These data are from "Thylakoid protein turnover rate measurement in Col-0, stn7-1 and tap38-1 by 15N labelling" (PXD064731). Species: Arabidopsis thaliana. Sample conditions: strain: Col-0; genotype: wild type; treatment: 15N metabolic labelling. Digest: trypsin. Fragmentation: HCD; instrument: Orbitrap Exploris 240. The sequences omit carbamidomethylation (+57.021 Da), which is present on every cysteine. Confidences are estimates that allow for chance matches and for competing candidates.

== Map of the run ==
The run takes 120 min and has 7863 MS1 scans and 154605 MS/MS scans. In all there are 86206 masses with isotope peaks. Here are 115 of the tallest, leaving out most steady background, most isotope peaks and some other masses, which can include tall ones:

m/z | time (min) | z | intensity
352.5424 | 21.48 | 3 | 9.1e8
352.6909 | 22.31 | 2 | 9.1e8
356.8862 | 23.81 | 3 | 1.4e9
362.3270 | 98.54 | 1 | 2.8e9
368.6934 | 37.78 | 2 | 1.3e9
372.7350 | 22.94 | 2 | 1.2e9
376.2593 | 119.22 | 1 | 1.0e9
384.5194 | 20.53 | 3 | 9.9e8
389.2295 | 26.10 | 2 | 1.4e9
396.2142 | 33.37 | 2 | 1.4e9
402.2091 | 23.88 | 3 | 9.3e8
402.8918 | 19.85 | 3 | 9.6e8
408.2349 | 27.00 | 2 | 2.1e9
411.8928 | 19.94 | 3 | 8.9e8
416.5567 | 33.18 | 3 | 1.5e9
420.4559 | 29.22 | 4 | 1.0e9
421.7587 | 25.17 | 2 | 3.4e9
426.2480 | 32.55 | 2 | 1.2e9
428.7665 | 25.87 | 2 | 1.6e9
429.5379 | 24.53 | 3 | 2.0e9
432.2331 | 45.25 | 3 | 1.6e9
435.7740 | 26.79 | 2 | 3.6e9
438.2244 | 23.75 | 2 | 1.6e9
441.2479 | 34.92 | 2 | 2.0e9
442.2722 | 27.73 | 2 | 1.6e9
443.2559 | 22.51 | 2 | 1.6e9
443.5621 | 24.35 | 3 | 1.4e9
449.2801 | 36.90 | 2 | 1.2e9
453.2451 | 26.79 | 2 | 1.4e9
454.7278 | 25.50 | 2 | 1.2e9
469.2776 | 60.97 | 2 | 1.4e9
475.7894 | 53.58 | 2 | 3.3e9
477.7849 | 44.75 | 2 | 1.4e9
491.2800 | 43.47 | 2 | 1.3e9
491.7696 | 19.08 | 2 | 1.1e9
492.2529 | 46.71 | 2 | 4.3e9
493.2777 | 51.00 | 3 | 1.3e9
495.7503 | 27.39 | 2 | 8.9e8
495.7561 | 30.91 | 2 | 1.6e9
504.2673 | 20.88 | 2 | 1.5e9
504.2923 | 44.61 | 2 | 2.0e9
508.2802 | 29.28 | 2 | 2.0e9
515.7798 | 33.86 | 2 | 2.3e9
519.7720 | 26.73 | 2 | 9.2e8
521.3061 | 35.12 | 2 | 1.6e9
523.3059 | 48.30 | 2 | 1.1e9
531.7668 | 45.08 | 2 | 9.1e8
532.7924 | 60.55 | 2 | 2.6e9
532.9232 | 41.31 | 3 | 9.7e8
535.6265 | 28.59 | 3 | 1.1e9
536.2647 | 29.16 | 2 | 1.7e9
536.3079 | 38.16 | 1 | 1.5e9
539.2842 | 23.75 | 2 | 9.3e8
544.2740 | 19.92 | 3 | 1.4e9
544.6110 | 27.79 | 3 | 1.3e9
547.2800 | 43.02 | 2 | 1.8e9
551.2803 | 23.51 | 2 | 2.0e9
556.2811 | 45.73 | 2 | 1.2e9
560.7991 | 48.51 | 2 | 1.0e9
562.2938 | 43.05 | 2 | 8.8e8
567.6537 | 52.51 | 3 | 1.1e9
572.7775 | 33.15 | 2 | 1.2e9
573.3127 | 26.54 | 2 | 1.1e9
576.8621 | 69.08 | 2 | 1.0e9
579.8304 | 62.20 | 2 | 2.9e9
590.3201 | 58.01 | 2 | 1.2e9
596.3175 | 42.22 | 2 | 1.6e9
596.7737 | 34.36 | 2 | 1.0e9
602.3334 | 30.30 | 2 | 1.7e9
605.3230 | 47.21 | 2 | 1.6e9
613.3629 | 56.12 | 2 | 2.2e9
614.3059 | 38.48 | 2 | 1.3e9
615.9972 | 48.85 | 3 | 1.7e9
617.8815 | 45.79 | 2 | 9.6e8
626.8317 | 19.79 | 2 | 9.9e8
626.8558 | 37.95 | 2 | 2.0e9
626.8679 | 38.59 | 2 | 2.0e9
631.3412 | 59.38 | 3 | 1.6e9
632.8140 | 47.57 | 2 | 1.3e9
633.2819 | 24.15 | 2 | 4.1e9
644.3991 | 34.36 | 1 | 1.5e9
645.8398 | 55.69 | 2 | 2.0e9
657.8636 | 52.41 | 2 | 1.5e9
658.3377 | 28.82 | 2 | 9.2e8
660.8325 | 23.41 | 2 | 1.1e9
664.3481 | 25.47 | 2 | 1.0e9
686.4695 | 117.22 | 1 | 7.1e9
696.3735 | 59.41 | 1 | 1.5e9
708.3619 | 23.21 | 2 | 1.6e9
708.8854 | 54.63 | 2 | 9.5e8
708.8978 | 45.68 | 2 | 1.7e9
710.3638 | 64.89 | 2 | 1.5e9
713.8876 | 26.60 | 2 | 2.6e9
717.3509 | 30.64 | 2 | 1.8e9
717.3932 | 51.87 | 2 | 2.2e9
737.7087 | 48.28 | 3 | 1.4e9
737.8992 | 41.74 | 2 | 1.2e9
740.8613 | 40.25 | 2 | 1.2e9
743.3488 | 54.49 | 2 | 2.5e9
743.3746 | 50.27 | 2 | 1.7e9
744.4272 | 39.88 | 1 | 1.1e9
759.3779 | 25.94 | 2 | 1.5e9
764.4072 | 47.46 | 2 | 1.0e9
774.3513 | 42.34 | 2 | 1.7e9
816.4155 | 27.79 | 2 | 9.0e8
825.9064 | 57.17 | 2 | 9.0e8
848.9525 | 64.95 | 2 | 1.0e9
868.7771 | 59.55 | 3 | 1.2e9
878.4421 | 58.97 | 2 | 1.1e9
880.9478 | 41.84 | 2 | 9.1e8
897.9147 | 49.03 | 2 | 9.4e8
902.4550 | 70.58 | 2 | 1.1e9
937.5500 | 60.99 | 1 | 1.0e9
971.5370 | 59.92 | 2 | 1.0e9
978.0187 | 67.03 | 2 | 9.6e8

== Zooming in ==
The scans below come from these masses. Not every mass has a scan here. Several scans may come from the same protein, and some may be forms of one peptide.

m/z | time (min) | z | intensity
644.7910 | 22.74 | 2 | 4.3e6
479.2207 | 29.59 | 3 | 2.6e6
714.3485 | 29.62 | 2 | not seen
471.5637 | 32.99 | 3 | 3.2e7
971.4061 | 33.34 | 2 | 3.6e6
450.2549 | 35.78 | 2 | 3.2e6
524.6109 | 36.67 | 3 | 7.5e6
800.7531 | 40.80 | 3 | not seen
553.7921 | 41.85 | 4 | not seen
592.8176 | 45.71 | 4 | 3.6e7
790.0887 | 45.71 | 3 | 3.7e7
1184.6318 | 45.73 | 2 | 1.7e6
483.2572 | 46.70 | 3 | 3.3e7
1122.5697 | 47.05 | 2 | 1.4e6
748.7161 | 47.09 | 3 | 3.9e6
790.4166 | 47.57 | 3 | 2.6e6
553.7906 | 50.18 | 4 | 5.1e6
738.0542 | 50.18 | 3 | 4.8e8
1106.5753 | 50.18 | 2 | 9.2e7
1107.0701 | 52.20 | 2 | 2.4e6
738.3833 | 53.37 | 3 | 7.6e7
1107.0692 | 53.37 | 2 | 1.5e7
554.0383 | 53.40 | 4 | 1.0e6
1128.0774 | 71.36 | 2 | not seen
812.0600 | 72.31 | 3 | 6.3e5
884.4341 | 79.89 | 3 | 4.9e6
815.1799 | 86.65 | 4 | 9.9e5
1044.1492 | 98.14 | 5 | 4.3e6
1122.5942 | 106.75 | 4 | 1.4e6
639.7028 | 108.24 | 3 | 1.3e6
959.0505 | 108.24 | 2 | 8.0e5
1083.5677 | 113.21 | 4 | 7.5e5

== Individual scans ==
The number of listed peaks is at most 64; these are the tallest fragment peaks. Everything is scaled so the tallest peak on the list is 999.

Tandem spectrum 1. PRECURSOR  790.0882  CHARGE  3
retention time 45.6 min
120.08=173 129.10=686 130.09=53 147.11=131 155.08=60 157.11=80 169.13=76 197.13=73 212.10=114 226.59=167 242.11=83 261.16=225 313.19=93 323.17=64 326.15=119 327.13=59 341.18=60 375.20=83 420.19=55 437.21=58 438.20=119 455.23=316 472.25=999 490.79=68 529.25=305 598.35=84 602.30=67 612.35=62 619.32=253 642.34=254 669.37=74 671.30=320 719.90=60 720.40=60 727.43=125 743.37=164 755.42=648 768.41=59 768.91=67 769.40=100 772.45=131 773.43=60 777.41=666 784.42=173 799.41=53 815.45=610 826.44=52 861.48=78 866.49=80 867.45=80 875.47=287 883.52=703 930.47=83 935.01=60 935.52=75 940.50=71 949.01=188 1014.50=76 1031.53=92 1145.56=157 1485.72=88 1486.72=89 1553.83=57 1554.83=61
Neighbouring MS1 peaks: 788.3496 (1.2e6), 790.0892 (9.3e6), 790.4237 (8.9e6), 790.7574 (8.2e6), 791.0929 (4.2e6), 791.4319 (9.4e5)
Interpreted peaks: y_1 +K = 147.11; y_2 +N = 261.16; y_3 +N = 375.20; y_4 +P = 472.25; y_5 +F = 619.32; y_7 +PV = 815.45; y_8 +D = 930.47; y_9 +T = 1031.53; y_10 +N = 1145.56; y_14 = 1485.72; y_14++ = 743.37; b_4 = 529.25; b_5 +I = 642.34; b_6 +I = 755.42; b_7 +K = 883.52; b_8++ +P = 490.79; b_11++ +GSV = 612.35; b_12++ +N = 669.37; b_13++ +T = 719.90; b_14 +D = 1553.83; b_14++ = 777.41; b_16++ +PV = 875.47; b_17++ +F = 949.01; y_1-H2O = 129.10; y_1-NH3 = 130.09; y_4-NH3 = 455.23; y_5-NH3 = 602.30; y_9-NH3 = 1014.50; b_7-NH3 = 866.49; b_14-H2O++ = 768.41; b_14-NH3++ = 768.91; b_17-NH3++ = 940.50; a_6 = 727.43; parent-NH3+++ = 784.42; PG internal = 155.08; PV-CO internal = 169.13; PV internal = 197.13; PN internal = 212.10; PGS internal = 242.11; PNN internal = 326.15; PGSV internal = 341.18; imm(F) = 120.08; b_13++ isotope = 720.40; b_14-NH3++ isotope = 769.40; y_14 isotope = 1486.72; b_14 isotope = 1554.83
Assignment: RWADIIKPGSVNTDPVFPNNK
Match confidence: 0.99
From: Photosystem I chlorophyll a/b-binding protein 2, chloroplastic (LHCA2, Q9SYW8)

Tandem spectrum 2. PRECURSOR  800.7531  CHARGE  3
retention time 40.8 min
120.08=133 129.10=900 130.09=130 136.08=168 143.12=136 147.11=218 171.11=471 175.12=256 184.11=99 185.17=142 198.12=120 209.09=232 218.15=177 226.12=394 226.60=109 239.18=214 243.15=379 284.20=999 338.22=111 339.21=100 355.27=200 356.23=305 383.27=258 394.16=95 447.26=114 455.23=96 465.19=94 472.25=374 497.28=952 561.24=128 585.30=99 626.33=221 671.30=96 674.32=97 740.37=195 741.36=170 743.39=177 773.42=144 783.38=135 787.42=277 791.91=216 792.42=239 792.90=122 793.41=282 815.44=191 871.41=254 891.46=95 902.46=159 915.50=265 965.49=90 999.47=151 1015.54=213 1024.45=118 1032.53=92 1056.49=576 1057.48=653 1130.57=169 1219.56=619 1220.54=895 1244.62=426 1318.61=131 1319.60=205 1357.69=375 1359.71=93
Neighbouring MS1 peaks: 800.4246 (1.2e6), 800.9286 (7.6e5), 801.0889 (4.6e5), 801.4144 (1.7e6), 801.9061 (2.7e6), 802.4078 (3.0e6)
Interpreted peaks: y_1 +K = 147.11; y_4 +PNN = 472.25; y_7 +PVF = 815.44; y_11 = 1244.62; b_4 = 561.24; b_5 +I = 674.32; b_6 +I = 787.42; b_7 +K = 915.50; b_14++ = 793.41; b_16++ +PV = 891.46; y_1-H2O = 129.10; y_1-NH3 = 130.09; y_2-H2O = 243.15; y_4-NH3 = 455.23; imm(F) = 120.08
Assignment: RW[+31.9898]ADIIKPGSVNTDPVFPNNK
Match confidence: 0.35
Other possibilities: something unlisted (0.65)
From: Photosystem I chlorophyll a/b-binding protein 2, chloroplastic (LHCA2, Q9SYW8), if the peptide is right

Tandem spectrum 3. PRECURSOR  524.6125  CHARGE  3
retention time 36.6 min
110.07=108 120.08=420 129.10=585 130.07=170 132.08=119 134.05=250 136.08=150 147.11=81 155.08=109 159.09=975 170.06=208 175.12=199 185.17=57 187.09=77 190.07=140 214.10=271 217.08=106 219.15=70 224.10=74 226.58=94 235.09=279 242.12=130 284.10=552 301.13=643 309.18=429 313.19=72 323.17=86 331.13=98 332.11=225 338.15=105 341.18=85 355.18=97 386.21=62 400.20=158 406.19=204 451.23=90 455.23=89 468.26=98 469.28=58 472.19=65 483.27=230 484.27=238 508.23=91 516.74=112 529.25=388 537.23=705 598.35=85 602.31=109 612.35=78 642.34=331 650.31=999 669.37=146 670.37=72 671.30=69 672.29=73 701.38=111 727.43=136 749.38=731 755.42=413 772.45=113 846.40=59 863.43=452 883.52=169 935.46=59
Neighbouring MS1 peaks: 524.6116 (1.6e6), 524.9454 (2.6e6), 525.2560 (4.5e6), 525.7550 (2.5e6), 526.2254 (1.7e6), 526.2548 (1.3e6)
Relative to scan 1, the neutral mass is about 796.43 Da lighter. The peaks in common include scan 1's b_4, b_5, b_6, b_7, b_11++ and b_12++. Shifted by that mass: scan 1's y_8 to 134.05 (y_1 here).
Interpreted peaks: y_1 +D = 134.05; y_2 +T = 235.09; b_4 = 529.25; b_5 +I = 642.34; b_6 +I = 755.42; b_7 +K = 883.52; b_11++ = 612.35; b_12++ +N = 669.37; y_2-H2O = 217.08; y_3-H2O = 331.13; y_3-NH3 = 332.11; y_7-H2O = 671.30; y_7-NH3 = 672.29; y_8-H2O++ = 400.20; a_6 = 727.43; PGS-H2O internal = 224.10; PGS internal = 242.12; PGSV internal = 341.18; PGSVN internal = 455.23; imm(W) = 159.09
Assignment: RWADIIKPGSVNTD
Match confidence: 0.99
From: Photosystem I chlorophyll a/b-binding protein 2, chloroplastic (LHCA2, Q9SYW8)

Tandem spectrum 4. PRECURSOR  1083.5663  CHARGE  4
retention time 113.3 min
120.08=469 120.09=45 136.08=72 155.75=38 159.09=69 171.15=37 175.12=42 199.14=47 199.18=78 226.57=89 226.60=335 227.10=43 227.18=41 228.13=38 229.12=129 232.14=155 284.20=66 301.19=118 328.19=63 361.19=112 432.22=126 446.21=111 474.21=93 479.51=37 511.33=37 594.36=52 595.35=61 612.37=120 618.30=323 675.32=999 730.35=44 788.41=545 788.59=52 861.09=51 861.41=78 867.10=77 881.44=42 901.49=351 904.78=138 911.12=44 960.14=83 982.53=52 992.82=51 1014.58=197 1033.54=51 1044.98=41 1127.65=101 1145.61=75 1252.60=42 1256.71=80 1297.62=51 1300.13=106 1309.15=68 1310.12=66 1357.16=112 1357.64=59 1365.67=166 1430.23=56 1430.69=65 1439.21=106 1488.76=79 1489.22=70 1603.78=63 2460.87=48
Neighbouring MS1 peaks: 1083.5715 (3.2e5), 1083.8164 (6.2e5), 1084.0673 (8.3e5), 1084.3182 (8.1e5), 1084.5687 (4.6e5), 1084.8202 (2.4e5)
Interpreted peaks: y_1 +R = 175.12; y_2 +G = 232.14; y_3 +E = 361.19; y_4 +A = 432.22; y_5 +W = 618.30; y_6 +G = 675.32; y_7 +I = 788.41; y_8 +L = 901.49; y_9 +I = 1014.58; y_10 +L = 1127.65; y_11 +E = 1256.71; b_3 +IGI = 284.20; b_5 +LN = 511.33; b_6 +T = 612.37; b_9 +PSW = 982.53; b_10 +Y = 1145.61; b_23++ = 1309.15; b_24++ +L = 1365.67; b_25++ +F = 1439.21; b_26++ +V = 1488.76; b_6-H2O = 594.36; b_6-NH3 = 595.35; b_23-H2O++ = 1300.13; b_24-NH3++ = 1357.16; b_25-H2O++ = 1430.23; b_25-NH3++ = 1430.69; VV-CO internal = 171.15; VV internal = 199.14; IL-CO internal = 199.18; IL internal = 227.18; LN internal = 228.13; VE internal = 229.12; VVE internal = 328.19; imm(F) = 120.08; imm(Y) = 136.08; imm(W) = 159.09
Assignment: IGILNTPSWYTAGEQEYFTDKTTLFVVELILIGWAEGR
Match confidence: 0.98
From: Photosystem I chlorophyll a/b-binding protein 2, chloroplastic (LHCA2, Q9SYW8)

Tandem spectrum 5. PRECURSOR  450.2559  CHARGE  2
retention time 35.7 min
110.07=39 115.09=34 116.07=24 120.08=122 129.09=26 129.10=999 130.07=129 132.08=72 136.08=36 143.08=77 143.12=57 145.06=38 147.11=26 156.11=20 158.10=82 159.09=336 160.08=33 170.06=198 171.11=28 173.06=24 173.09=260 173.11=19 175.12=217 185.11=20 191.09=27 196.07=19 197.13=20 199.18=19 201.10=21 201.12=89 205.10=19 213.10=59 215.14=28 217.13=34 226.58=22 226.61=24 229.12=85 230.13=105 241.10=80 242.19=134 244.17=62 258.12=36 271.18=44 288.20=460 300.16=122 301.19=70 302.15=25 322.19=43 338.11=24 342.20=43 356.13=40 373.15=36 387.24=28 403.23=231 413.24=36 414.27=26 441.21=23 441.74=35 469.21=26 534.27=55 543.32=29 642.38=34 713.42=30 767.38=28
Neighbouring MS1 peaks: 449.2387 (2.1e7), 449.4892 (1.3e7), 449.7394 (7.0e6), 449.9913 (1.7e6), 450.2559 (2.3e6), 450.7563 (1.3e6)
Interpreted peaks: y_2 +PG = 173.09; y_3 +K = 301.19; y_4 +I = 414.27; y_6 +DI = 642.38; y_7 +A = 713.42; b_2 +WA = 258.12; b_3 +D = 373.15; a_2 = 230.13; parent-NH3++ = 441.74; imm(W) = 159.09
Assignment: WADIIKPG
Match confidence: 0.80
Other possibilities: WADLIKPG (0.05)
From: Photosystem I chlorophyll a/b-binding protein 2, chloroplastic (LHCA2, Q9SYW8) (or a close relative)

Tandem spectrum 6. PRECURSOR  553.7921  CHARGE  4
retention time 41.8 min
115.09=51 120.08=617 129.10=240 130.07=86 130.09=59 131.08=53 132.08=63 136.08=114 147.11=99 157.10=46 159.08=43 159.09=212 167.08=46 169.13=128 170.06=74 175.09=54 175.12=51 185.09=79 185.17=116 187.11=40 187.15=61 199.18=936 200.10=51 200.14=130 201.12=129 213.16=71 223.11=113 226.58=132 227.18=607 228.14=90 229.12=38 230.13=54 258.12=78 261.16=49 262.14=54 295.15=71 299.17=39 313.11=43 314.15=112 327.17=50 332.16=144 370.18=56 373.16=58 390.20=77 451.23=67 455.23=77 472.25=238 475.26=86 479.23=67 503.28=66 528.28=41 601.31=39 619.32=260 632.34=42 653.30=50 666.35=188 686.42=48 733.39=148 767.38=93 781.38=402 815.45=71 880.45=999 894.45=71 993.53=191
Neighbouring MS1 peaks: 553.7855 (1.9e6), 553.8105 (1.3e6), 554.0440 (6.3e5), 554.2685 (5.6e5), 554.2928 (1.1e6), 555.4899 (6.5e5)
Against scan 1, the neutral mass is about 156.10 Da lighter. Recurring here: that scan's y_1, y_2, y_4, y_5 and y_7. Shifted by that mass: that scan's b_4 to 373.16 (b_3 here).
Interpreted peaks: y_1 +K = 147.11; y_2 +N = 261.16; y_2++ = 131.08; y_4 +PN = 472.25; y_5 +F = 619.32; y_7 +PV = 815.45; b_2 +WA = 258.12; b_3 +D = 373.16; y_1-H2O = 129.10; y_1-NH3 = 130.09; y_4-NH3 = 455.23; a_2 = 230.13; imm(F) = 120.08; imm(W) = 159.09
Assignment: WADIIKPGSVNTDPVFPNNK
Match confidence: 0.90
From: Photosystem I chlorophyll a/b-binding protein 2, chloroplastic (LHCA2, Q9SYW8)
Probably mixed in: ILVDYLQDK (2+), giving b_2 = 227.18; y_2 = 262.14; y_3 = 390.20; y_4 = 503.28; y_5 = 666.35; y_6 = 781.38; y_7 = 880.45; y_8 = 993.53

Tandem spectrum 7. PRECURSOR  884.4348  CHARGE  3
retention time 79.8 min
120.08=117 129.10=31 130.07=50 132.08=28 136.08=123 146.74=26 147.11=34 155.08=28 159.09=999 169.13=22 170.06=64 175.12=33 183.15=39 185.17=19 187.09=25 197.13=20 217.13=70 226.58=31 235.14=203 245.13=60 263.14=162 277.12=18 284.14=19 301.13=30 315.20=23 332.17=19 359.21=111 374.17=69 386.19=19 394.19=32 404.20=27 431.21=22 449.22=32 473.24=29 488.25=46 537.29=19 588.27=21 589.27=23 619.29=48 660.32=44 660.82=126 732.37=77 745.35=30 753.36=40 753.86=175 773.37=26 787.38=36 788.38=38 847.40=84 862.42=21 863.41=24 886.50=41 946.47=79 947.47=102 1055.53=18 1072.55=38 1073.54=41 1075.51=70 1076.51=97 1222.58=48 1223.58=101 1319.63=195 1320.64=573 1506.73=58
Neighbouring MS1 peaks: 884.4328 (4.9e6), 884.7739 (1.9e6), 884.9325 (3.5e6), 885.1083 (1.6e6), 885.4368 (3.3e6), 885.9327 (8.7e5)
Interpreted peaks: -
Assignment: no confident match

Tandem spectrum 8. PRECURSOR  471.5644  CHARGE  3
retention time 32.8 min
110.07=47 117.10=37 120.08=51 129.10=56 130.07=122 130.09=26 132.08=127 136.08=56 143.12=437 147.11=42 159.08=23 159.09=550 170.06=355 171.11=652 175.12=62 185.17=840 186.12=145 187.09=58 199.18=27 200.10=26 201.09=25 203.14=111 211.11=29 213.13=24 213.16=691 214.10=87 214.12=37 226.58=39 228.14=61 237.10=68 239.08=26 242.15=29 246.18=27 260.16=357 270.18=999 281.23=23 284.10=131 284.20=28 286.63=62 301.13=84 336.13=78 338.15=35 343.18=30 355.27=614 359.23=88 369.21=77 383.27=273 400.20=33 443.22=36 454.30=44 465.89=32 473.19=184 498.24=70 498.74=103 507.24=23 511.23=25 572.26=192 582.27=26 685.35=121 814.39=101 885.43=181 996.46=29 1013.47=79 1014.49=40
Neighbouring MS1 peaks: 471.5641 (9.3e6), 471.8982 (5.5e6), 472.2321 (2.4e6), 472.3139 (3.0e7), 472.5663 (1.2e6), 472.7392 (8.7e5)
Interpreted peaks: y_2 +CR[+0.9840] = 336.13; y_3 +H = 473.19; y_3++ = 237.10; y_4 +V = 572.26; y_4++ = 286.63; y_5 +I = 685.35; y_5++ = 343.18; y_6 +E = 814.39; y_7 +A = 885.43; y_7++ = 443.22; y_8++ +Q = 507.24; b_2 +WN = 301.13; b_3 +V = 400.20; y_1-NH3 = 159.08; y_8-NH3 = 996.46; y_8-H2O++ = 498.24; y_8-NH3++ = 498.74; b_2-NH3 = 284.10; b_4-NH3 = 511.23; b_5-NH3 = 582.27; parent-NH3+++ = 465.89; imm(H) = 110.07; imm(W) = 159.09
Assignment: WNVQAEIVHCR[+0.9840]
Match confidence: 0.85
Other possibilities: something unlisted (0.15)
From: Photosystem I chlorophyll a/b-binding protein 2, chloroplastic (LHCA2, Q9SYW8)

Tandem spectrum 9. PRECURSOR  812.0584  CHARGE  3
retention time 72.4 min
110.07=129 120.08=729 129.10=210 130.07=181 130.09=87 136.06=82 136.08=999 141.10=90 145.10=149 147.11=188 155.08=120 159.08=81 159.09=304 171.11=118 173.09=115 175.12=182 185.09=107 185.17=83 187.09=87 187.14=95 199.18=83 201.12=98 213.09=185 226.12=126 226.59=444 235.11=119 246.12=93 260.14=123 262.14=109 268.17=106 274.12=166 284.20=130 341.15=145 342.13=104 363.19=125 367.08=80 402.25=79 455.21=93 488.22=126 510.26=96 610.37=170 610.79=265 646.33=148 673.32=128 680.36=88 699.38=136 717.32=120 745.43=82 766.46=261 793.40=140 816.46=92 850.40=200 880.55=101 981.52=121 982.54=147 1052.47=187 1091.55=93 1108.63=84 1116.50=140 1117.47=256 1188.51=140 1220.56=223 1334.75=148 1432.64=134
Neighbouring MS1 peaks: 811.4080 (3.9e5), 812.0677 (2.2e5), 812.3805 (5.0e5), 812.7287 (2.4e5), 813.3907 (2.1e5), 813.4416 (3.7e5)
Interpreted peaks: y_1 +K = 147.11; y_2 +D = 262.14; y_3 +T = 363.19; y_4 +F = 510.26; y_5 +Y = 673.32; y_9 = 1117.47; y_10 +A = 1188.51; b_2 +IG = 171.11; b_3 +I = 284.20; b_9 = 982.54; y_1-H2O = 129.10; y_1-NH3 = 130.09; y_3-H2O++ = 173.09; imm(F) = 120.08; imm(Y) = 136.08; imm(W) = 159.09
Assignment: IGILNTPSWYTAGEQ[+0.9840]EYFTDK
Match confidence: 0.90
From: Photosystem I chlorophyll a/b-binding protein 2, chloroplastic (LHCA2, Q9SYW8)

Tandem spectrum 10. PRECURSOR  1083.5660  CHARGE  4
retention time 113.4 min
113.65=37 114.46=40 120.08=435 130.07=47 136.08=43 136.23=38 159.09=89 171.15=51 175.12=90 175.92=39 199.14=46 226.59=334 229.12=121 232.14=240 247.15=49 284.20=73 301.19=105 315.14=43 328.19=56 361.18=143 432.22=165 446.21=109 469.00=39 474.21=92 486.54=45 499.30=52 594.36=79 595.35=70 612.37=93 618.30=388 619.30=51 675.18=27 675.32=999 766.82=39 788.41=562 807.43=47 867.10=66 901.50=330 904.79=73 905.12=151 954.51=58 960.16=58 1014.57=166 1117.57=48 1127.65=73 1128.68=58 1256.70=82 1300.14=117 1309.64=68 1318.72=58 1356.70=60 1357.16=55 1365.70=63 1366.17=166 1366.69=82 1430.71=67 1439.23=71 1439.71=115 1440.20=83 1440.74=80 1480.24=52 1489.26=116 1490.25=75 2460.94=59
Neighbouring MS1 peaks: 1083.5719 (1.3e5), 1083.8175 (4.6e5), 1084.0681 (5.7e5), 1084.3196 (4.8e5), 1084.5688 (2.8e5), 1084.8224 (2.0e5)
Same precursor as scan 4 and at about the same time. Recurring here: scan 4's y_4, y_5, y_6, y_7, y_8, y_9, y_10 and y_11.
Interpreted peaks: y_1 +R = 175.12; y_2 +G = 232.14; y_3 +E = 361.18; y_4 +A = 432.22; y_5 +W = 618.30; y_6 +G = 675.32; y_7 +I = 788.41; y_8 +L = 901.50; y_9 +I = 1014.57; y_10 +L = 1127.65; y_11 +E = 1256.70; b_3 +IGI = 284.20; b_6 +LNT = 612.37; b_25++ = 1439.23; b_6-H2O = 594.36; b_6-NH3 = 595.35; b_13-H2O = 1356.70; b_23-H2O++ = 1300.14; b_24-NH3++ = 1357.16; b_25-NH3++ = 1430.71; b_26-NH3++ = 1480.24; VV-CO internal = 171.15; VV internal = 199.14; VE internal = 229.12; FV internal = 247.15; VVE internal = 328.19; imm(F) = 120.08; imm(Y) = 136.08; imm(W) = 159.09
Assignment: IGILNTPSWYTAGEQEYFTDKTTLFVVELILIGWAEGR
Match confidence: 0.90
From: Photosystem I chlorophyll a/b-binding protein 2, chloroplastic (LHCA2, Q9SYW8)

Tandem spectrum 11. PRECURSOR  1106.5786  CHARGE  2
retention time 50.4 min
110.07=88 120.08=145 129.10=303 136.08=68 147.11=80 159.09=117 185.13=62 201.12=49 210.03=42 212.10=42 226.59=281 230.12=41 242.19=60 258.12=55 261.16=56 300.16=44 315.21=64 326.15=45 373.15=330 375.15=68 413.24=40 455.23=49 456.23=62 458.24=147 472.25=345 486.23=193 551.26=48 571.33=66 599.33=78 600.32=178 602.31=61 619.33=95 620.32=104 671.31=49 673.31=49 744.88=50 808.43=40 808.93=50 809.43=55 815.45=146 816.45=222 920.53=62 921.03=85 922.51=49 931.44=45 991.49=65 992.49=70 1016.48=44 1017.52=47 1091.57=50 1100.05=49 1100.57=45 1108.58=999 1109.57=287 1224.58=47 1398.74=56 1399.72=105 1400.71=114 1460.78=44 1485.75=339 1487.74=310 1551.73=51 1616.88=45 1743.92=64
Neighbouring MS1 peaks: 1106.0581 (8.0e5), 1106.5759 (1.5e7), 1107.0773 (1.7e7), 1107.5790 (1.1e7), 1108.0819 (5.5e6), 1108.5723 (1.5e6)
The same neutral mass as scan 6, in a different charge state, but 9 min later. Shared peaks include scan 6's b_2, b_3, y_1, y_2, y_4, y_5 and y_7.
Interpreted peaks: y_1 +K = 147.11; y_2 +N = 261.16; y_4 +PN = 472.25; y_5 +F = 619.33; y_7 +PV = 815.45; y_14 = 1485.75; b_2 +WA = 258.12; b_3 +D = 373.15; b_4 +I = 486.23; b_5 +I = 599.33; y_1-H2O = 129.10; y_4-NH3 = 455.23; a_2 = 230.12; a_4 = 458.24; a_5 = 571.33; PNN internal = 326.15; imm(F) = 120.08; imm(W) = 159.09
Assignment: WADIIKPGSVNTDPVFPNNK
Match confidence: 0.99
From: Photosystem I chlorophyll a/b-binding protein 2, chloroplastic (LHCA2, Q9SYW8)

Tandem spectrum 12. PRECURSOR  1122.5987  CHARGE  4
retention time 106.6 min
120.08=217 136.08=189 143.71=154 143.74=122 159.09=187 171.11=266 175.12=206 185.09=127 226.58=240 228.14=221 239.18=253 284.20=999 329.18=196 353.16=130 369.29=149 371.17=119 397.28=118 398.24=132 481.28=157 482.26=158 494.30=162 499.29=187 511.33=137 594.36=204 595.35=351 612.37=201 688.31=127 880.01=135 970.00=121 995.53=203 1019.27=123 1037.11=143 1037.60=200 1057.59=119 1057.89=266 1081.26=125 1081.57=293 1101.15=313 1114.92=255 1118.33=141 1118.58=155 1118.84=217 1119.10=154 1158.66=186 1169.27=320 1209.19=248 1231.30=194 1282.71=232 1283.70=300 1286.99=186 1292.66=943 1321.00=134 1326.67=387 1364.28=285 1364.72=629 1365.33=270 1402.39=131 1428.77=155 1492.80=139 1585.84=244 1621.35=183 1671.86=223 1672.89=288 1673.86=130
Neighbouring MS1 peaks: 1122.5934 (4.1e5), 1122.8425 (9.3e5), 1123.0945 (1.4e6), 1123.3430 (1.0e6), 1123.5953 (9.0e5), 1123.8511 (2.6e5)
Against scan 4, the neutral mass is about 156.13 Da heavier. Recurring here: scan 4's b_3, b_5, b_6 and y_1.
Interpreted peaks: y_1 +R = 175.12; y_9 = 1057.59; y_18++ = 1037.11; y_19++ +K = 1101.15; y_20++ +D = 1158.66; y_21++ +T = 1209.19; y_22++ +F = 1282.71; y_24++ +EY = 1428.77; y_25++ +Q = 1492.80; y_25+++ = 995.53; y_27++ +GE = 1585.84; y_28++ +A = 1621.35; y_29++ +T = 1671.86; y_29+++ = 1114.92; y_30+++ +Y = 1169.27; y_31+++ +W = 1231.30; y_33+++ +PS = 1292.66; b_2 +IG = 171.11; b_3 +I = 284.20; b_4 +L = 397.28; b_5 +N = 511.33; b_6 +T = 612.37; b_5-NH3 = 494.30; b_6-H2O = 594.36; b_6-NH3 = 595.35; a_4 = 369.29; parent-NH3++++ = 1118.33; PS internal = 185.09; LN internal = 228.14; LNT internal = 329.18; PSW-H2O internal = 353.16; PSW internal = 371.17; GILN internal = 398.24; imm(F) = 120.08; imm(Y) = 136.08; imm(W) = 159.09; parent-NH3++++ isotope = 1118.58; parent-NH3++++ 2nd isotope = 1118.84
Assignment: IGILNTPSWYTAGEQEYFTDKTTLFVVELILIGWAEGRR
Match confidence: 0.99
From: Photosystem I chlorophyll a/b-binding protein 2, chloroplastic (LHCA2, Q9SYW8)

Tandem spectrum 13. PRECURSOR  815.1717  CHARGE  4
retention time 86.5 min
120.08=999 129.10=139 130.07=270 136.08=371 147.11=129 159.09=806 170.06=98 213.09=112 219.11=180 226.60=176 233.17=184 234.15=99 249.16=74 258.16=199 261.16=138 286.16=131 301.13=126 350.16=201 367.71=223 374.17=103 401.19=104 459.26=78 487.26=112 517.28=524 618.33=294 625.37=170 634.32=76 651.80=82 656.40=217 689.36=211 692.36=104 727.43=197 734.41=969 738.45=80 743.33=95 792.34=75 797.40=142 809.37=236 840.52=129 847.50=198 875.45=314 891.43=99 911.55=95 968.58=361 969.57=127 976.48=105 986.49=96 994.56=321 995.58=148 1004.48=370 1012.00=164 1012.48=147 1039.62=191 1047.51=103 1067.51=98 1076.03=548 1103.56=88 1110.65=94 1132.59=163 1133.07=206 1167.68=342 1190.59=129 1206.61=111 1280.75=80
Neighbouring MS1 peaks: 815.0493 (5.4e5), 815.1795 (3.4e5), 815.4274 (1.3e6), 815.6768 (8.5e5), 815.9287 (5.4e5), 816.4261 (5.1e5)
Interpreted peaks: y_1 +K = 147.11; y_6 = 734.41; y_6++ = 367.71; y_7 +I = 847.50; y_8 +F = 994.56; b_2 +WN = 301.13; b_14++ = 891.43; b_16++ +LG = 976.48; b_17++ +A = 1012.00; b_18++ +A = 1047.51; b_19++ +G = 1076.03; y_1-H2O = 129.10; b_19-NH3++ = 1067.51; PEF internal = 374.17; FIPE internal = 487.26; imm(F) = 120.08; imm(W) = 159.09
Assignment: WNVQAEIVHCRWAMLGAAGIFIPEFLTK
Match confidence: 0.90
From: Photosystem I chlorophyll a/b-binding protein 2, chloroplastic (LHCA2, Q9SYW8)

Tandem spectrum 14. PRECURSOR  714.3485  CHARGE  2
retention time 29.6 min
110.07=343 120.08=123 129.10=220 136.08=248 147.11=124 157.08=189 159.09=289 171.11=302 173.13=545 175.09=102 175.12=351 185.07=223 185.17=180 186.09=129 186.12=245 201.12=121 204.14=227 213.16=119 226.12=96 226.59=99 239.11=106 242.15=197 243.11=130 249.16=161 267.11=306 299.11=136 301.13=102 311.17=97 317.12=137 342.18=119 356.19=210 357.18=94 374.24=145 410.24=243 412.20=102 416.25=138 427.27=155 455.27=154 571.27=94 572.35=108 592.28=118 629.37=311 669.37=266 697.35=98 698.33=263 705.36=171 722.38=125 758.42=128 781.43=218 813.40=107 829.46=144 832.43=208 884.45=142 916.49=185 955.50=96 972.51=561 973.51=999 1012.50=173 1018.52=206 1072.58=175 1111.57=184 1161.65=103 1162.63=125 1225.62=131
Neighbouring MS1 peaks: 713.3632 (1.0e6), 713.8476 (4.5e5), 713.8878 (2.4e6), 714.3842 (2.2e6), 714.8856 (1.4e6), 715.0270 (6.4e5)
Interpreted peaks: y_1 +R = 175.12; y_4 +VHC = 571.27; y_6 +EI = 813.40; y_7 +A = 884.45; y_8 +Q = 1012.50; y_9 +V = 1111.57; y_10 +N = 1225.62; b_2 +W[+15.9949]N = 317.12; b_2-H2O = 299.11; a_1 = 175.09; imm(H) = 110.07; imm(W) = 159.09
Assignment: W[+15.9949]NVQAEIVHCR
Match confidence: 0.75
Other possibilities: something unlisted (0.25)
From: Photosystem I chlorophyll a/b-binding protein 2, chloroplastic (LHCA2, Q9SYW8), if the peptide is right

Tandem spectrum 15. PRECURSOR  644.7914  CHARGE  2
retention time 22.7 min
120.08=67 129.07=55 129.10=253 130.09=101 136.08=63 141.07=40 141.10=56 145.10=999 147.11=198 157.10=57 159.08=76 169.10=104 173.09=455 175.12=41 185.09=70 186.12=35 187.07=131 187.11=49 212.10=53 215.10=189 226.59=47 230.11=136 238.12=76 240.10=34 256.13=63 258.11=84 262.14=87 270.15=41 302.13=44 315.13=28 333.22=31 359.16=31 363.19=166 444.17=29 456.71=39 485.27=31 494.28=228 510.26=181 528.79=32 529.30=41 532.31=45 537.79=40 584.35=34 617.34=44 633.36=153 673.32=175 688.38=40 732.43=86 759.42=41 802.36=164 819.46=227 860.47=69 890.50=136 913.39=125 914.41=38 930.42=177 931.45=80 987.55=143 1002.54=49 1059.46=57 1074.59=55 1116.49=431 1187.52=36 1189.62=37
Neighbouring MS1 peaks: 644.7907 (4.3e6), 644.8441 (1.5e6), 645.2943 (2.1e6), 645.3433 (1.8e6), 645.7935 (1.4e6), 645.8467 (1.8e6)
Against scan 9, this peptide measures about 1145.59 Da lighter. Recurring here: scan 9's y_1, y_2, y_3, y_4 and y_5.
Interpreted peaks: y_1 +K = 147.11; y_2 +D = 262.14; y_3 +T = 363.19; y_4 +F = 510.26; y_5 +Y = 673.32; y_6 +E = 802.36; y_7 +Q = 930.42; y_8 +E = 1059.46; y_9 +G = 1116.49; y_10 +A = 1187.52; b_2 +TA = 173.09; b_3 +G = 230.11; b_4 +E = 359.16; y_1-H2O = 129.10; y_1-NH3 = 130.09; y_7-NH3 = 913.39; y_7-H2O++ = 456.71; b_3-H2O = 212.10; a_2 = 145.10; AG internal = 129.07; GE-CO internal = 159.08; GE internal = 187.07; EQ-H2O internal = 240.10; EQ internal = 258.11; GEQ internal = 315.13; GEQE internal = 444.17; imm(F) = 120.08; imm(Y) = 136.08
Assignment: TAGEQEYFTDK
Match confidence: 0.99
From: Photosystem I chlorophyll a/b-binding protein 2, chloroplastic (LHCA2, Q9SYW8)

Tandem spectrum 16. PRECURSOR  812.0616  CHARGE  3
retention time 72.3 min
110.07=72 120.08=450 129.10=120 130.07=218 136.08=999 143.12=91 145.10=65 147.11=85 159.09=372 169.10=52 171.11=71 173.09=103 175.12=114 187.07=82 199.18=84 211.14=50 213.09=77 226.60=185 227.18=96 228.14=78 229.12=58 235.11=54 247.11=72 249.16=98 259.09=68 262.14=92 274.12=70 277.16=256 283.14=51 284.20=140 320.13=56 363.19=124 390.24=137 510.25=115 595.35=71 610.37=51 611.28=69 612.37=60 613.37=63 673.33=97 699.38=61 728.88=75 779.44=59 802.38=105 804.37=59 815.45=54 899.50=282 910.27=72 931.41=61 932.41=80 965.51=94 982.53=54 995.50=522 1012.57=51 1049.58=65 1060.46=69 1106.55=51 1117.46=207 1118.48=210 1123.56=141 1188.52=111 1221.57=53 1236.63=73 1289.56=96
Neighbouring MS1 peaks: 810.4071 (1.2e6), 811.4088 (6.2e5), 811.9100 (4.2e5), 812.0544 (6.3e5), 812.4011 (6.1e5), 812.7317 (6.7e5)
Same precursor as scan 9 and at about the same time. The peaks in common include scan 9's b_9, y_1, y_2, y_3, y_4, y_5, y_9 and y_10.
Interpreted peaks: y_1 +K = 147.11; y_2 +D = 262.14; y_3 +T = 363.19; y_4 +F = 510.25; y_5 +Y = 673.33; y_7 +Q[+0.9840]E = 931.41; y_8 +E = 1060.46; y_9 +G = 1117.46; y_10 +A = 1188.52; y_11 +T = 1289.56; b_2 +IG = 171.11; b_3 +I = 284.20; b_6 +LNT = 612.37; b_9 +PSW = 982.53; y_1-H2O = 129.10; y_3-H2O++ = 173.09; b_6-NH3 = 595.35; b_8-NH3 = 779.44; b_9-NH3 = 965.51; a_2 = 143.12; GE internal = 187.07; IL-CO internal = 199.18; IL internal = 227.18; LN internal = 228.14; EQ[+0.9840] internal = 259.09; SW internal = 274.12; imm(F) = 120.08; imm(Y) = 136.08; imm(W) = 159.09; y_9 isotope = 1118.48
Assignment: IGILNTPSWYTAGEQ[+0.9840]EYFTDK
Match confidence: 0.99
From: Photosystem I chlorophyll a/b-binding protein 2, chloroplastic (LHCA2, Q9SYW8)

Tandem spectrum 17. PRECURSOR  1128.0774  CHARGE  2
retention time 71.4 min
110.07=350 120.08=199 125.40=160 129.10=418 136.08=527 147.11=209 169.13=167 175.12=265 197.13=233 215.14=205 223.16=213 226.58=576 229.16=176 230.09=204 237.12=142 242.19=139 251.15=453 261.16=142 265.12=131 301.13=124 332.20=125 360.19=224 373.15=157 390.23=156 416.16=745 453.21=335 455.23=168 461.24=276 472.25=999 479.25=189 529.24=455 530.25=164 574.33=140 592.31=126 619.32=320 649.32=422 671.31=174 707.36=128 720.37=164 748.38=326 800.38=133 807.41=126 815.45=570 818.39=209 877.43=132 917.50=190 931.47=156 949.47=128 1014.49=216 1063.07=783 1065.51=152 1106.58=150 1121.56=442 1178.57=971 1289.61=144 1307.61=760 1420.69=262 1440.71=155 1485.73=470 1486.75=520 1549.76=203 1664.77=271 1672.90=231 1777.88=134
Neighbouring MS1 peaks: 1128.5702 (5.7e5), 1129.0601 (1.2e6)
Relative to scan 11, the neutral mass is about 43.00 Da heavier. Recurring here: that scan's y_1, y_2, y_4, y_5, y_7 and y_14. Shifted by that mass: scan 11's b_3 to 416.16, b_4 to 529.24.
Interpreted peaks: y_1 +K = 147.11; y_2 +N = 261.16; y_4 +PN = 472.25; y_5 +F = 619.32; y_7 +PV = 815.45; y_14 = 1485.73; y_15++ +K = 807.41; b_1 +[+43.0058]-W = 230.09; b_2 +A = 301.13; b_3 +D = 416.16; b_4 +I = 529.24; b_13 = 1440.71; y_1-H2O = 129.10; y_4-NH3 = 455.23; y_9-NH3 = 1014.49; imm(F) = 120.08
Assignment: [+43.0058]-WADIIKPGSVNTDPVFPNNK
Match confidence: 0.90
From: Photosystem I chlorophyll a/b-binding protein 2, chloroplastic (LHCA2, Q9SYW8)

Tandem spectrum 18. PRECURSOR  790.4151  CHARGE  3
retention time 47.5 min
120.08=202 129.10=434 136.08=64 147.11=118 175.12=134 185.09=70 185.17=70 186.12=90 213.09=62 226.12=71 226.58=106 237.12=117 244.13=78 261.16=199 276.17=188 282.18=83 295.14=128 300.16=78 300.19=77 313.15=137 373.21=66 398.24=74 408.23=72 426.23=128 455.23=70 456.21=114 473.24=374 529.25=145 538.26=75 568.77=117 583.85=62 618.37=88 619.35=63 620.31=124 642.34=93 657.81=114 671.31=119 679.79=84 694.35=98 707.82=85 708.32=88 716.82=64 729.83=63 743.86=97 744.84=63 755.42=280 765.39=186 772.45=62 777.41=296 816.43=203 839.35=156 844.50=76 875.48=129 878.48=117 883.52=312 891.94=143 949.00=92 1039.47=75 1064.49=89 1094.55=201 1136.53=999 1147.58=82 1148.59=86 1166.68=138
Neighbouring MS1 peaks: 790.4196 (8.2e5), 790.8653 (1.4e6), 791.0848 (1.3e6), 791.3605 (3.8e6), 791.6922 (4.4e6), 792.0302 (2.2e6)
Compared with scan 1, this peptide measures about 0.98 Da heavier. The peaks in common include that scan's b_5, b_6, b_7, b_14++, b_16++, b_17++, y_1 and y_2. Moved by the same mass, divided by the ion's charge: that scan's y_4 to 473.24, y_5 to 620.31, y_7 to 816.43, y_14++ to 743.86.
Interpreted peaks: y_1 +K = 147.11; y_2 +N = 261.16; y_4 +PN[+0.9840] = 473.24; y_4++ = 237.12; y_5 +F = 620.31; y_7 +PV = 816.43; y_14++ = 743.86; b_4 = 529.25; b_5 +I = 642.34; b_6 +I = 755.42; b_7 +K = 883.52; b_14++ = 777.41; b_16++ +PV = 875.48; b_17++ +F = 949.00; y_1-H2O = 129.10; y_2-NH3 = 244.13; y_4-H2O = 455.23; y_4-NH3 = 456.21; y_12-H2O++ = 657.81; ADI internal = 300.16; imm(F) = 120.08
Assignment: RWADIIKPGSVNTDPVFPN[+0.9840]NK
Match confidence: 0.80
Other possibilities: RWADIIKPGSVNTDPVFPNN[+0.9840]K (0.05); something unlisted (0.15)
From: Photosystem I chlorophyll a/b-binding protein 2, chloroplastic (LHCA2, Q9SYW8)

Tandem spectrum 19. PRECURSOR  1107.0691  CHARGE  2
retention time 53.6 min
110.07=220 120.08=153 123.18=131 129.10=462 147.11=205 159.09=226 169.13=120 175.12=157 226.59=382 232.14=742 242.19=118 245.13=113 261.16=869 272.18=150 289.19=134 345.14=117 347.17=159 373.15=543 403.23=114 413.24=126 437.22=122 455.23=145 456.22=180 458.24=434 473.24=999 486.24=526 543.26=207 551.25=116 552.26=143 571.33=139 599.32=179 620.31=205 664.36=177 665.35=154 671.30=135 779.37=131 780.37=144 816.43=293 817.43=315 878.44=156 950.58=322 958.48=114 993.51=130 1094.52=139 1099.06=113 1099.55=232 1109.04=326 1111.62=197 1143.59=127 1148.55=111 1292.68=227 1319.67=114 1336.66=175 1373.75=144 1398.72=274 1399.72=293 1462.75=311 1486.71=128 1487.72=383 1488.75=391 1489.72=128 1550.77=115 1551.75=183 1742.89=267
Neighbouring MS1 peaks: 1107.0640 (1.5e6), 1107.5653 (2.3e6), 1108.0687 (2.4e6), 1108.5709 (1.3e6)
Compared with scan 11, the neutral mass is about 0.98 Da heavier. Recurring here: scan 11's b_3, b_4, b_5, y_1 and y_2. Moved by the same mass: that scan's y_4 to 473.24, y_5 to 620.31, y_7 to 816.43, y_14 to 1486.71.
Interpreted peaks: y_1 +K = 147.11; y_2 +N = 261.16; y_4 +PN[+0.9840] = 473.24; y_5 +F = 620.31; y_7 +PV = 816.43; y_14 = 1486.71; b_3 +WAD = 373.15; b_4 +I = 486.24; b_5 +I = 599.32; y_1-H2O = 129.10; y_4-H2O = 455.23; a_4 = 458.24; ADII internal = 413.24; imm(F) = 120.08; imm(W) = 159.09
Assignment: WADIIKPGSVNTDPVFPN[+0.9840]NK
Match confidence: 0.85
Other possibilities: something unlisted (0.15)
From: Photosystem I chlorophyll a/b-binding protein 2, chloroplastic (LHCA2, Q9SYW8)

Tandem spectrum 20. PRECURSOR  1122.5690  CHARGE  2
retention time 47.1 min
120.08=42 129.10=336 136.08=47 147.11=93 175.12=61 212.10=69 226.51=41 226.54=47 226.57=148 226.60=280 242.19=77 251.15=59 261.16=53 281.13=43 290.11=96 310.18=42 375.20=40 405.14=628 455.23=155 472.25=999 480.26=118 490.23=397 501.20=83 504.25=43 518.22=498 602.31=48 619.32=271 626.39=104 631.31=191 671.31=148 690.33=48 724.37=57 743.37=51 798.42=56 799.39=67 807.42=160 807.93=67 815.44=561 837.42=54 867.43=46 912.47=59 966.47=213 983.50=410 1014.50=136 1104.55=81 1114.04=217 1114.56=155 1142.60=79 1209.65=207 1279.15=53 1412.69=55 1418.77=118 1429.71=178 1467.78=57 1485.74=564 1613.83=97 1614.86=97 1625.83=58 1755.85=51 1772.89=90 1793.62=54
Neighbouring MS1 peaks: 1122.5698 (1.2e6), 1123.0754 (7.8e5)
Compared with scan 11, this peptide measures about 31.98 Da heavier. The peaks in common include scan 11's y_1, y_2, y_4, y_5, y_7 and y_14. Moved by the same mass: that scan's b_3 to 405.14, b_4 to 518.22, b_5 to 631.31.
Interpreted peaks: y_1 +K = 147.11; y_2 +N = 261.16; y_3 +N = 375.20; y_4 +P = 472.25; y_5 +F = 619.32; y_7 +PV = 815.44; y_14 = 1485.74; y_14++ = 743.37; y_15 +K = 1613.83; y_15++ = 807.42; b_2 +W[+31.9898]A = 290.11; b_3 +D = 405.14; b_4 +I = 518.22; b_5 +I = 631.31; b_13 = 1429.71; b_15 +PV = 1625.83; b_16 +F = 1772.89; y_1-H2O = 129.10; y_4-NH3 = 455.23; y_7-NH3 = 798.42; y_9-NH3 = 1014.50; b_9-NH3 = 983.50; b_13-NH3 = 1412.69; b_16-NH3 = 1755.85; a_4 = 490.23; parent-NH3++ = 1114.04; PN internal = 212.10; IK internal = 242.19; imm(F) = 120.08
Assignment: W[+31.9898]ADIIKPGSVNTDPVFPNNK
Match confidence: 0.85
Other possibilities: something unlisted (0.15)
From: Photosystem I chlorophyll a/b-binding protein 2, chloroplastic (LHCA2, Q9SYW8)

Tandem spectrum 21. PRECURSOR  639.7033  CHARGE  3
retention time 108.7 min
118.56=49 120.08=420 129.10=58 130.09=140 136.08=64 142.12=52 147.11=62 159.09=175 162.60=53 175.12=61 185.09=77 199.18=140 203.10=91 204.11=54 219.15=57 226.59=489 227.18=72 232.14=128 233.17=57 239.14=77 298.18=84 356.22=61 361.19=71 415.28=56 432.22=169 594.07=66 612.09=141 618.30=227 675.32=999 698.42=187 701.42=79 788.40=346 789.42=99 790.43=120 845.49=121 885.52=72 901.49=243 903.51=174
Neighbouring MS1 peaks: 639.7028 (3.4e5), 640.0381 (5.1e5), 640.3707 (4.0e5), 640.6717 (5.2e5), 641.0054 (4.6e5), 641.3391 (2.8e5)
Against scan 10, this peptide measures about 2414.15 Da lighter. Recurring here: that scan's y_1, y_2, y_3, y_4, y_5, y_6, y_7 and y_8.
Interpreted peaks: y_1 +R = 175.12; y_2 +G = 232.14; y_3 +E = 361.19; y_4 +A = 432.22; y_5 +W = 618.30; y_6 +G = 675.32; y_7 +I = 788.40; y_8 +L = 901.49; b_2 +TT = 203.10; b_7 = 790.43; b_8 +L = 903.51; b_2-H2O = 185.09; b_3-H2O = 298.18; b_8-H2O = 885.52; LI-CO internal = 199.18; LI internal = 227.18; imm(F) = 120.08; imm(W) = 159.09
Assignment: TTLFVVELILIGWAEGR
Match confidence: 0.99
From: Photosystem I chlorophyll a/b-binding protein 2, chloroplastic (LHCA2, Q9SYW8)

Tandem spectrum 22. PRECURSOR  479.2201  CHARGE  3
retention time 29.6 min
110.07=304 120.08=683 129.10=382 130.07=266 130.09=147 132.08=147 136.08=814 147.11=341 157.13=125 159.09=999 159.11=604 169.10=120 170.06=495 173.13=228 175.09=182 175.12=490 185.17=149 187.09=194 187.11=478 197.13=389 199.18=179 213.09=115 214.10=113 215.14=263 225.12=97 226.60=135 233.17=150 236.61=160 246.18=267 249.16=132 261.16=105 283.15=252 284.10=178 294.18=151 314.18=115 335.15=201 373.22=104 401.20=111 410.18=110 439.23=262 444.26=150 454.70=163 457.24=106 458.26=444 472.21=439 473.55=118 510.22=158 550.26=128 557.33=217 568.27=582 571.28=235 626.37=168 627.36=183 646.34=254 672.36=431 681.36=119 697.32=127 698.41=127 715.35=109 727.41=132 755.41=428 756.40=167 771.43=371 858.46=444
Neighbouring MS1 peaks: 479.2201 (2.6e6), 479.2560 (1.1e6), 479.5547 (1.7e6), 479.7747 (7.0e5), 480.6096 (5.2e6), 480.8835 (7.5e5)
Interpreted peaks: y_1 +R = 175.12; y_2 +C = 335.15; y_3 +H = 472.21; y_3++ = 236.61; y_4 +V = 571.28; y_7++ +AE[+23.9581]I = 454.70; y_9++ +VQ = 568.27; y_6-H2O++ = 410.18; y_8-NH3++ = 510.22; b_2-NH3 = 284.10; parent-NH3+++ = 473.55; imm(H) = 110.07; imm(W) = 159.09
Assignment: WNVQAEIVHCR plus an aluminium ion in place of three protons (+23.958 Da), site not determined
Match confidence: 0.90
From: Photosystem I chlorophyll a/b-binding protein 2, chloroplastic (LHCA2, Q9SYW8)

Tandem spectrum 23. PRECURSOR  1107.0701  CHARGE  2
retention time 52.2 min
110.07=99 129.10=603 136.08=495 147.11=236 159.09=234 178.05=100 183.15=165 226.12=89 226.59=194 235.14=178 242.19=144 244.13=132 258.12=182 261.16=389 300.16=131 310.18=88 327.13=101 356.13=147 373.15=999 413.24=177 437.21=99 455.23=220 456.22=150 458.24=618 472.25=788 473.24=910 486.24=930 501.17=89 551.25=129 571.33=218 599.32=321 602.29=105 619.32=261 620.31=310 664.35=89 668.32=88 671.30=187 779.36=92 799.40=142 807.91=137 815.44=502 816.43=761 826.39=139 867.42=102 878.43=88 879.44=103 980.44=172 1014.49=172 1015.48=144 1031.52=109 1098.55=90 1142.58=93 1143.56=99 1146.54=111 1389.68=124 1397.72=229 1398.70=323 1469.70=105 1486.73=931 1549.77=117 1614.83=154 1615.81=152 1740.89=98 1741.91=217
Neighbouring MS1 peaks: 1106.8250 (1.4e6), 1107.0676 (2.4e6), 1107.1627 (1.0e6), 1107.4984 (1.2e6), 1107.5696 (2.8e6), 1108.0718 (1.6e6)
Same precursor as scan 19. Recurring here: that scan's b_4, b_5, y_1, y_2, y_4, y_5, y_7 and y_14.
Interpreted peaks: y_1 +K = 147.11; y_2 +N = 261.16; y_4 +PN[+0.9840] = 473.24; y_5 +F = 620.31; y_7 +PV = 816.43; y_10 +NTD = 1146.54; y_13 +GSV = 1389.68; y_14 +P = 1486.73; y_15 +K = 1614.83; y_15++ = 807.91; b_2 +WA = 258.12; b_3 +D = 373.15; b_4 +I = 486.24; b_5 +I = 599.32; b_13 = 1397.72; b_16 +PVF = 1740.89; y_1-H2O = 129.10; y_2-NH3 = 244.13; y_4-H2O = 455.23; y_4-NH3 = 456.22; y_7-NH3 = 799.40; y_9-H2O = 1014.49; y_9-NH3 = 1015.48; y_14-NH3 = 1469.70; a_4 = 458.24; a_5 = 571.33; parent-NH3++ = 1098.55; IK internal = 242.19; ADI internal = 300.16; PN[+0.9840]N internal = 327.13; ADII internal = 413.24; imm(W) = 159.09
Assignment: WADIIKPGSVNTDPVFPN[+0.9840]NK
Match confidence: 0.80
Other possibilities: WADIIKPGSVN[+0.9840]TDPVFPNNK (0.20)
From: Photosystem I chlorophyll a/b-binding protein 2, chloroplastic (LHCA2, Q9SYW8)

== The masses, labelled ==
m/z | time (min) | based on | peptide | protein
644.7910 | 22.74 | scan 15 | TAGEQEYFTDK | LHCA2
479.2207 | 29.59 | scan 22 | WNVQAEIVHCR with an aluminium ion in place of three protons (+23.958 Da); the site is not settled | LHCA2
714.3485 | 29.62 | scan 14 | W[+15.9949]NVQAEIVHCR (uncertain) | LHCA2, if the peptide is right
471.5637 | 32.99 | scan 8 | WNVQAEIVHCR[+0.9840] | LHCA2
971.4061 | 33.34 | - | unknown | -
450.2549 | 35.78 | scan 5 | WADIIKPG (I or L uncertain) | LHCA2 (or a close relative)
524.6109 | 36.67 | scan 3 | RWADIIKPGSVNTD | LHCA2
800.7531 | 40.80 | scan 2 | RW[+31.9898]ADIIKPGSVNTDPVFPNNK (only a guess) | LHCA2, if the peptide is right
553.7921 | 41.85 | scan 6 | WADIIKPGSVNTDPVFPNNK | LHCA2
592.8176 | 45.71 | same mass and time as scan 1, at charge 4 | RWADIIKPGSVNTDPVFPNNK | LHCA2
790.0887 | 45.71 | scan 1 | RWADIIKPGSVNTDPVFPNNK | LHCA2
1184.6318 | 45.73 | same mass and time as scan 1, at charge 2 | RWADIIKPGSVNTDPVFPNNK | LHCA2
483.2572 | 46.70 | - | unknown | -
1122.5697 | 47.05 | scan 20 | W[+31.9898]ADIIKPGSVNTDPVFPNNK | LHCA2
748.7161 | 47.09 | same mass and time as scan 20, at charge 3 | W[+31.9898]ADIIKPGSVNTDPVFPNNK | LHCA2
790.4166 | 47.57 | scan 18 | RWADIIKPGSVNTDPVFPN[+0.9840]NK (site uncertain) | LHCA2
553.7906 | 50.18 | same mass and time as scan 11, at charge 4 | WADIIKPGSVNTDPVFPNNK | LHCA2
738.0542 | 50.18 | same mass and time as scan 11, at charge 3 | WADIIKPGSVNTDPVFPNNK | LHCA2
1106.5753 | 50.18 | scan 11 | WADIIKPGSVNTDPVFPNNK | LHCA2
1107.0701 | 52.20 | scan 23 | WADIIKPGSVNTDPVFPN[+0.9840]NK (site uncertain) | LHCA2
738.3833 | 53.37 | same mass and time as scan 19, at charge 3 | WADIIKPGSVNTDPVFPN[+0.9840]NK | LHCA2
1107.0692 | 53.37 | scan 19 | WADIIKPGSVNTDPVFPN[+0.9840]NK | LHCA2
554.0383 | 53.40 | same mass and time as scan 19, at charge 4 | WADIIKPGSVNTDPVFPN[+0.9840]NK | LHCA2
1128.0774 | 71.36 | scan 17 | [+43.0058]-WADIIKPGSVNTDPVFPNNK | LHCA2
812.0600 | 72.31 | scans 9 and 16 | IGILNTPSWYTAGEQ[+0.9840]EYFTDK | LHCA2
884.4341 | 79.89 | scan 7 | unknown | -
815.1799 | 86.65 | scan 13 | WNVQAEIVHCRWAMLGAAGIFIPEFLTK | LHCA2
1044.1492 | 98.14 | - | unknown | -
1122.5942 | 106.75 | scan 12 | IGILNTPSWYTAGEQEYFTDKTTLFVVELILIGWAEGRR | LHCA2
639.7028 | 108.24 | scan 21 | TTLFVVELILIGWAEGR | LHCA2
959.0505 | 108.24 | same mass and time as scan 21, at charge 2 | TTLFVVELILIGWAEGR | LHCA2
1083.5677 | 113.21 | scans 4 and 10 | IGILNTPSWYTAGEQEYFTDKTTLFVVELILIGWAEGR | LHCA2

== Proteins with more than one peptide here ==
- Scans 1, 3, 4, 5, 6, 8, 9, 10, 11, 12, 13, 15, 16, 17, 18, 19, 20, 21, 22 and 23: 11 peptides of Photosystem I chlorophyll a/b-binding protein 2, chloroplastic (LHCA2, Q9SYW8). These scans cover residues 89-175 of its 257 residues. 1 of the peptides could also come from a close relative. Scans 2 and 14 may belong here too.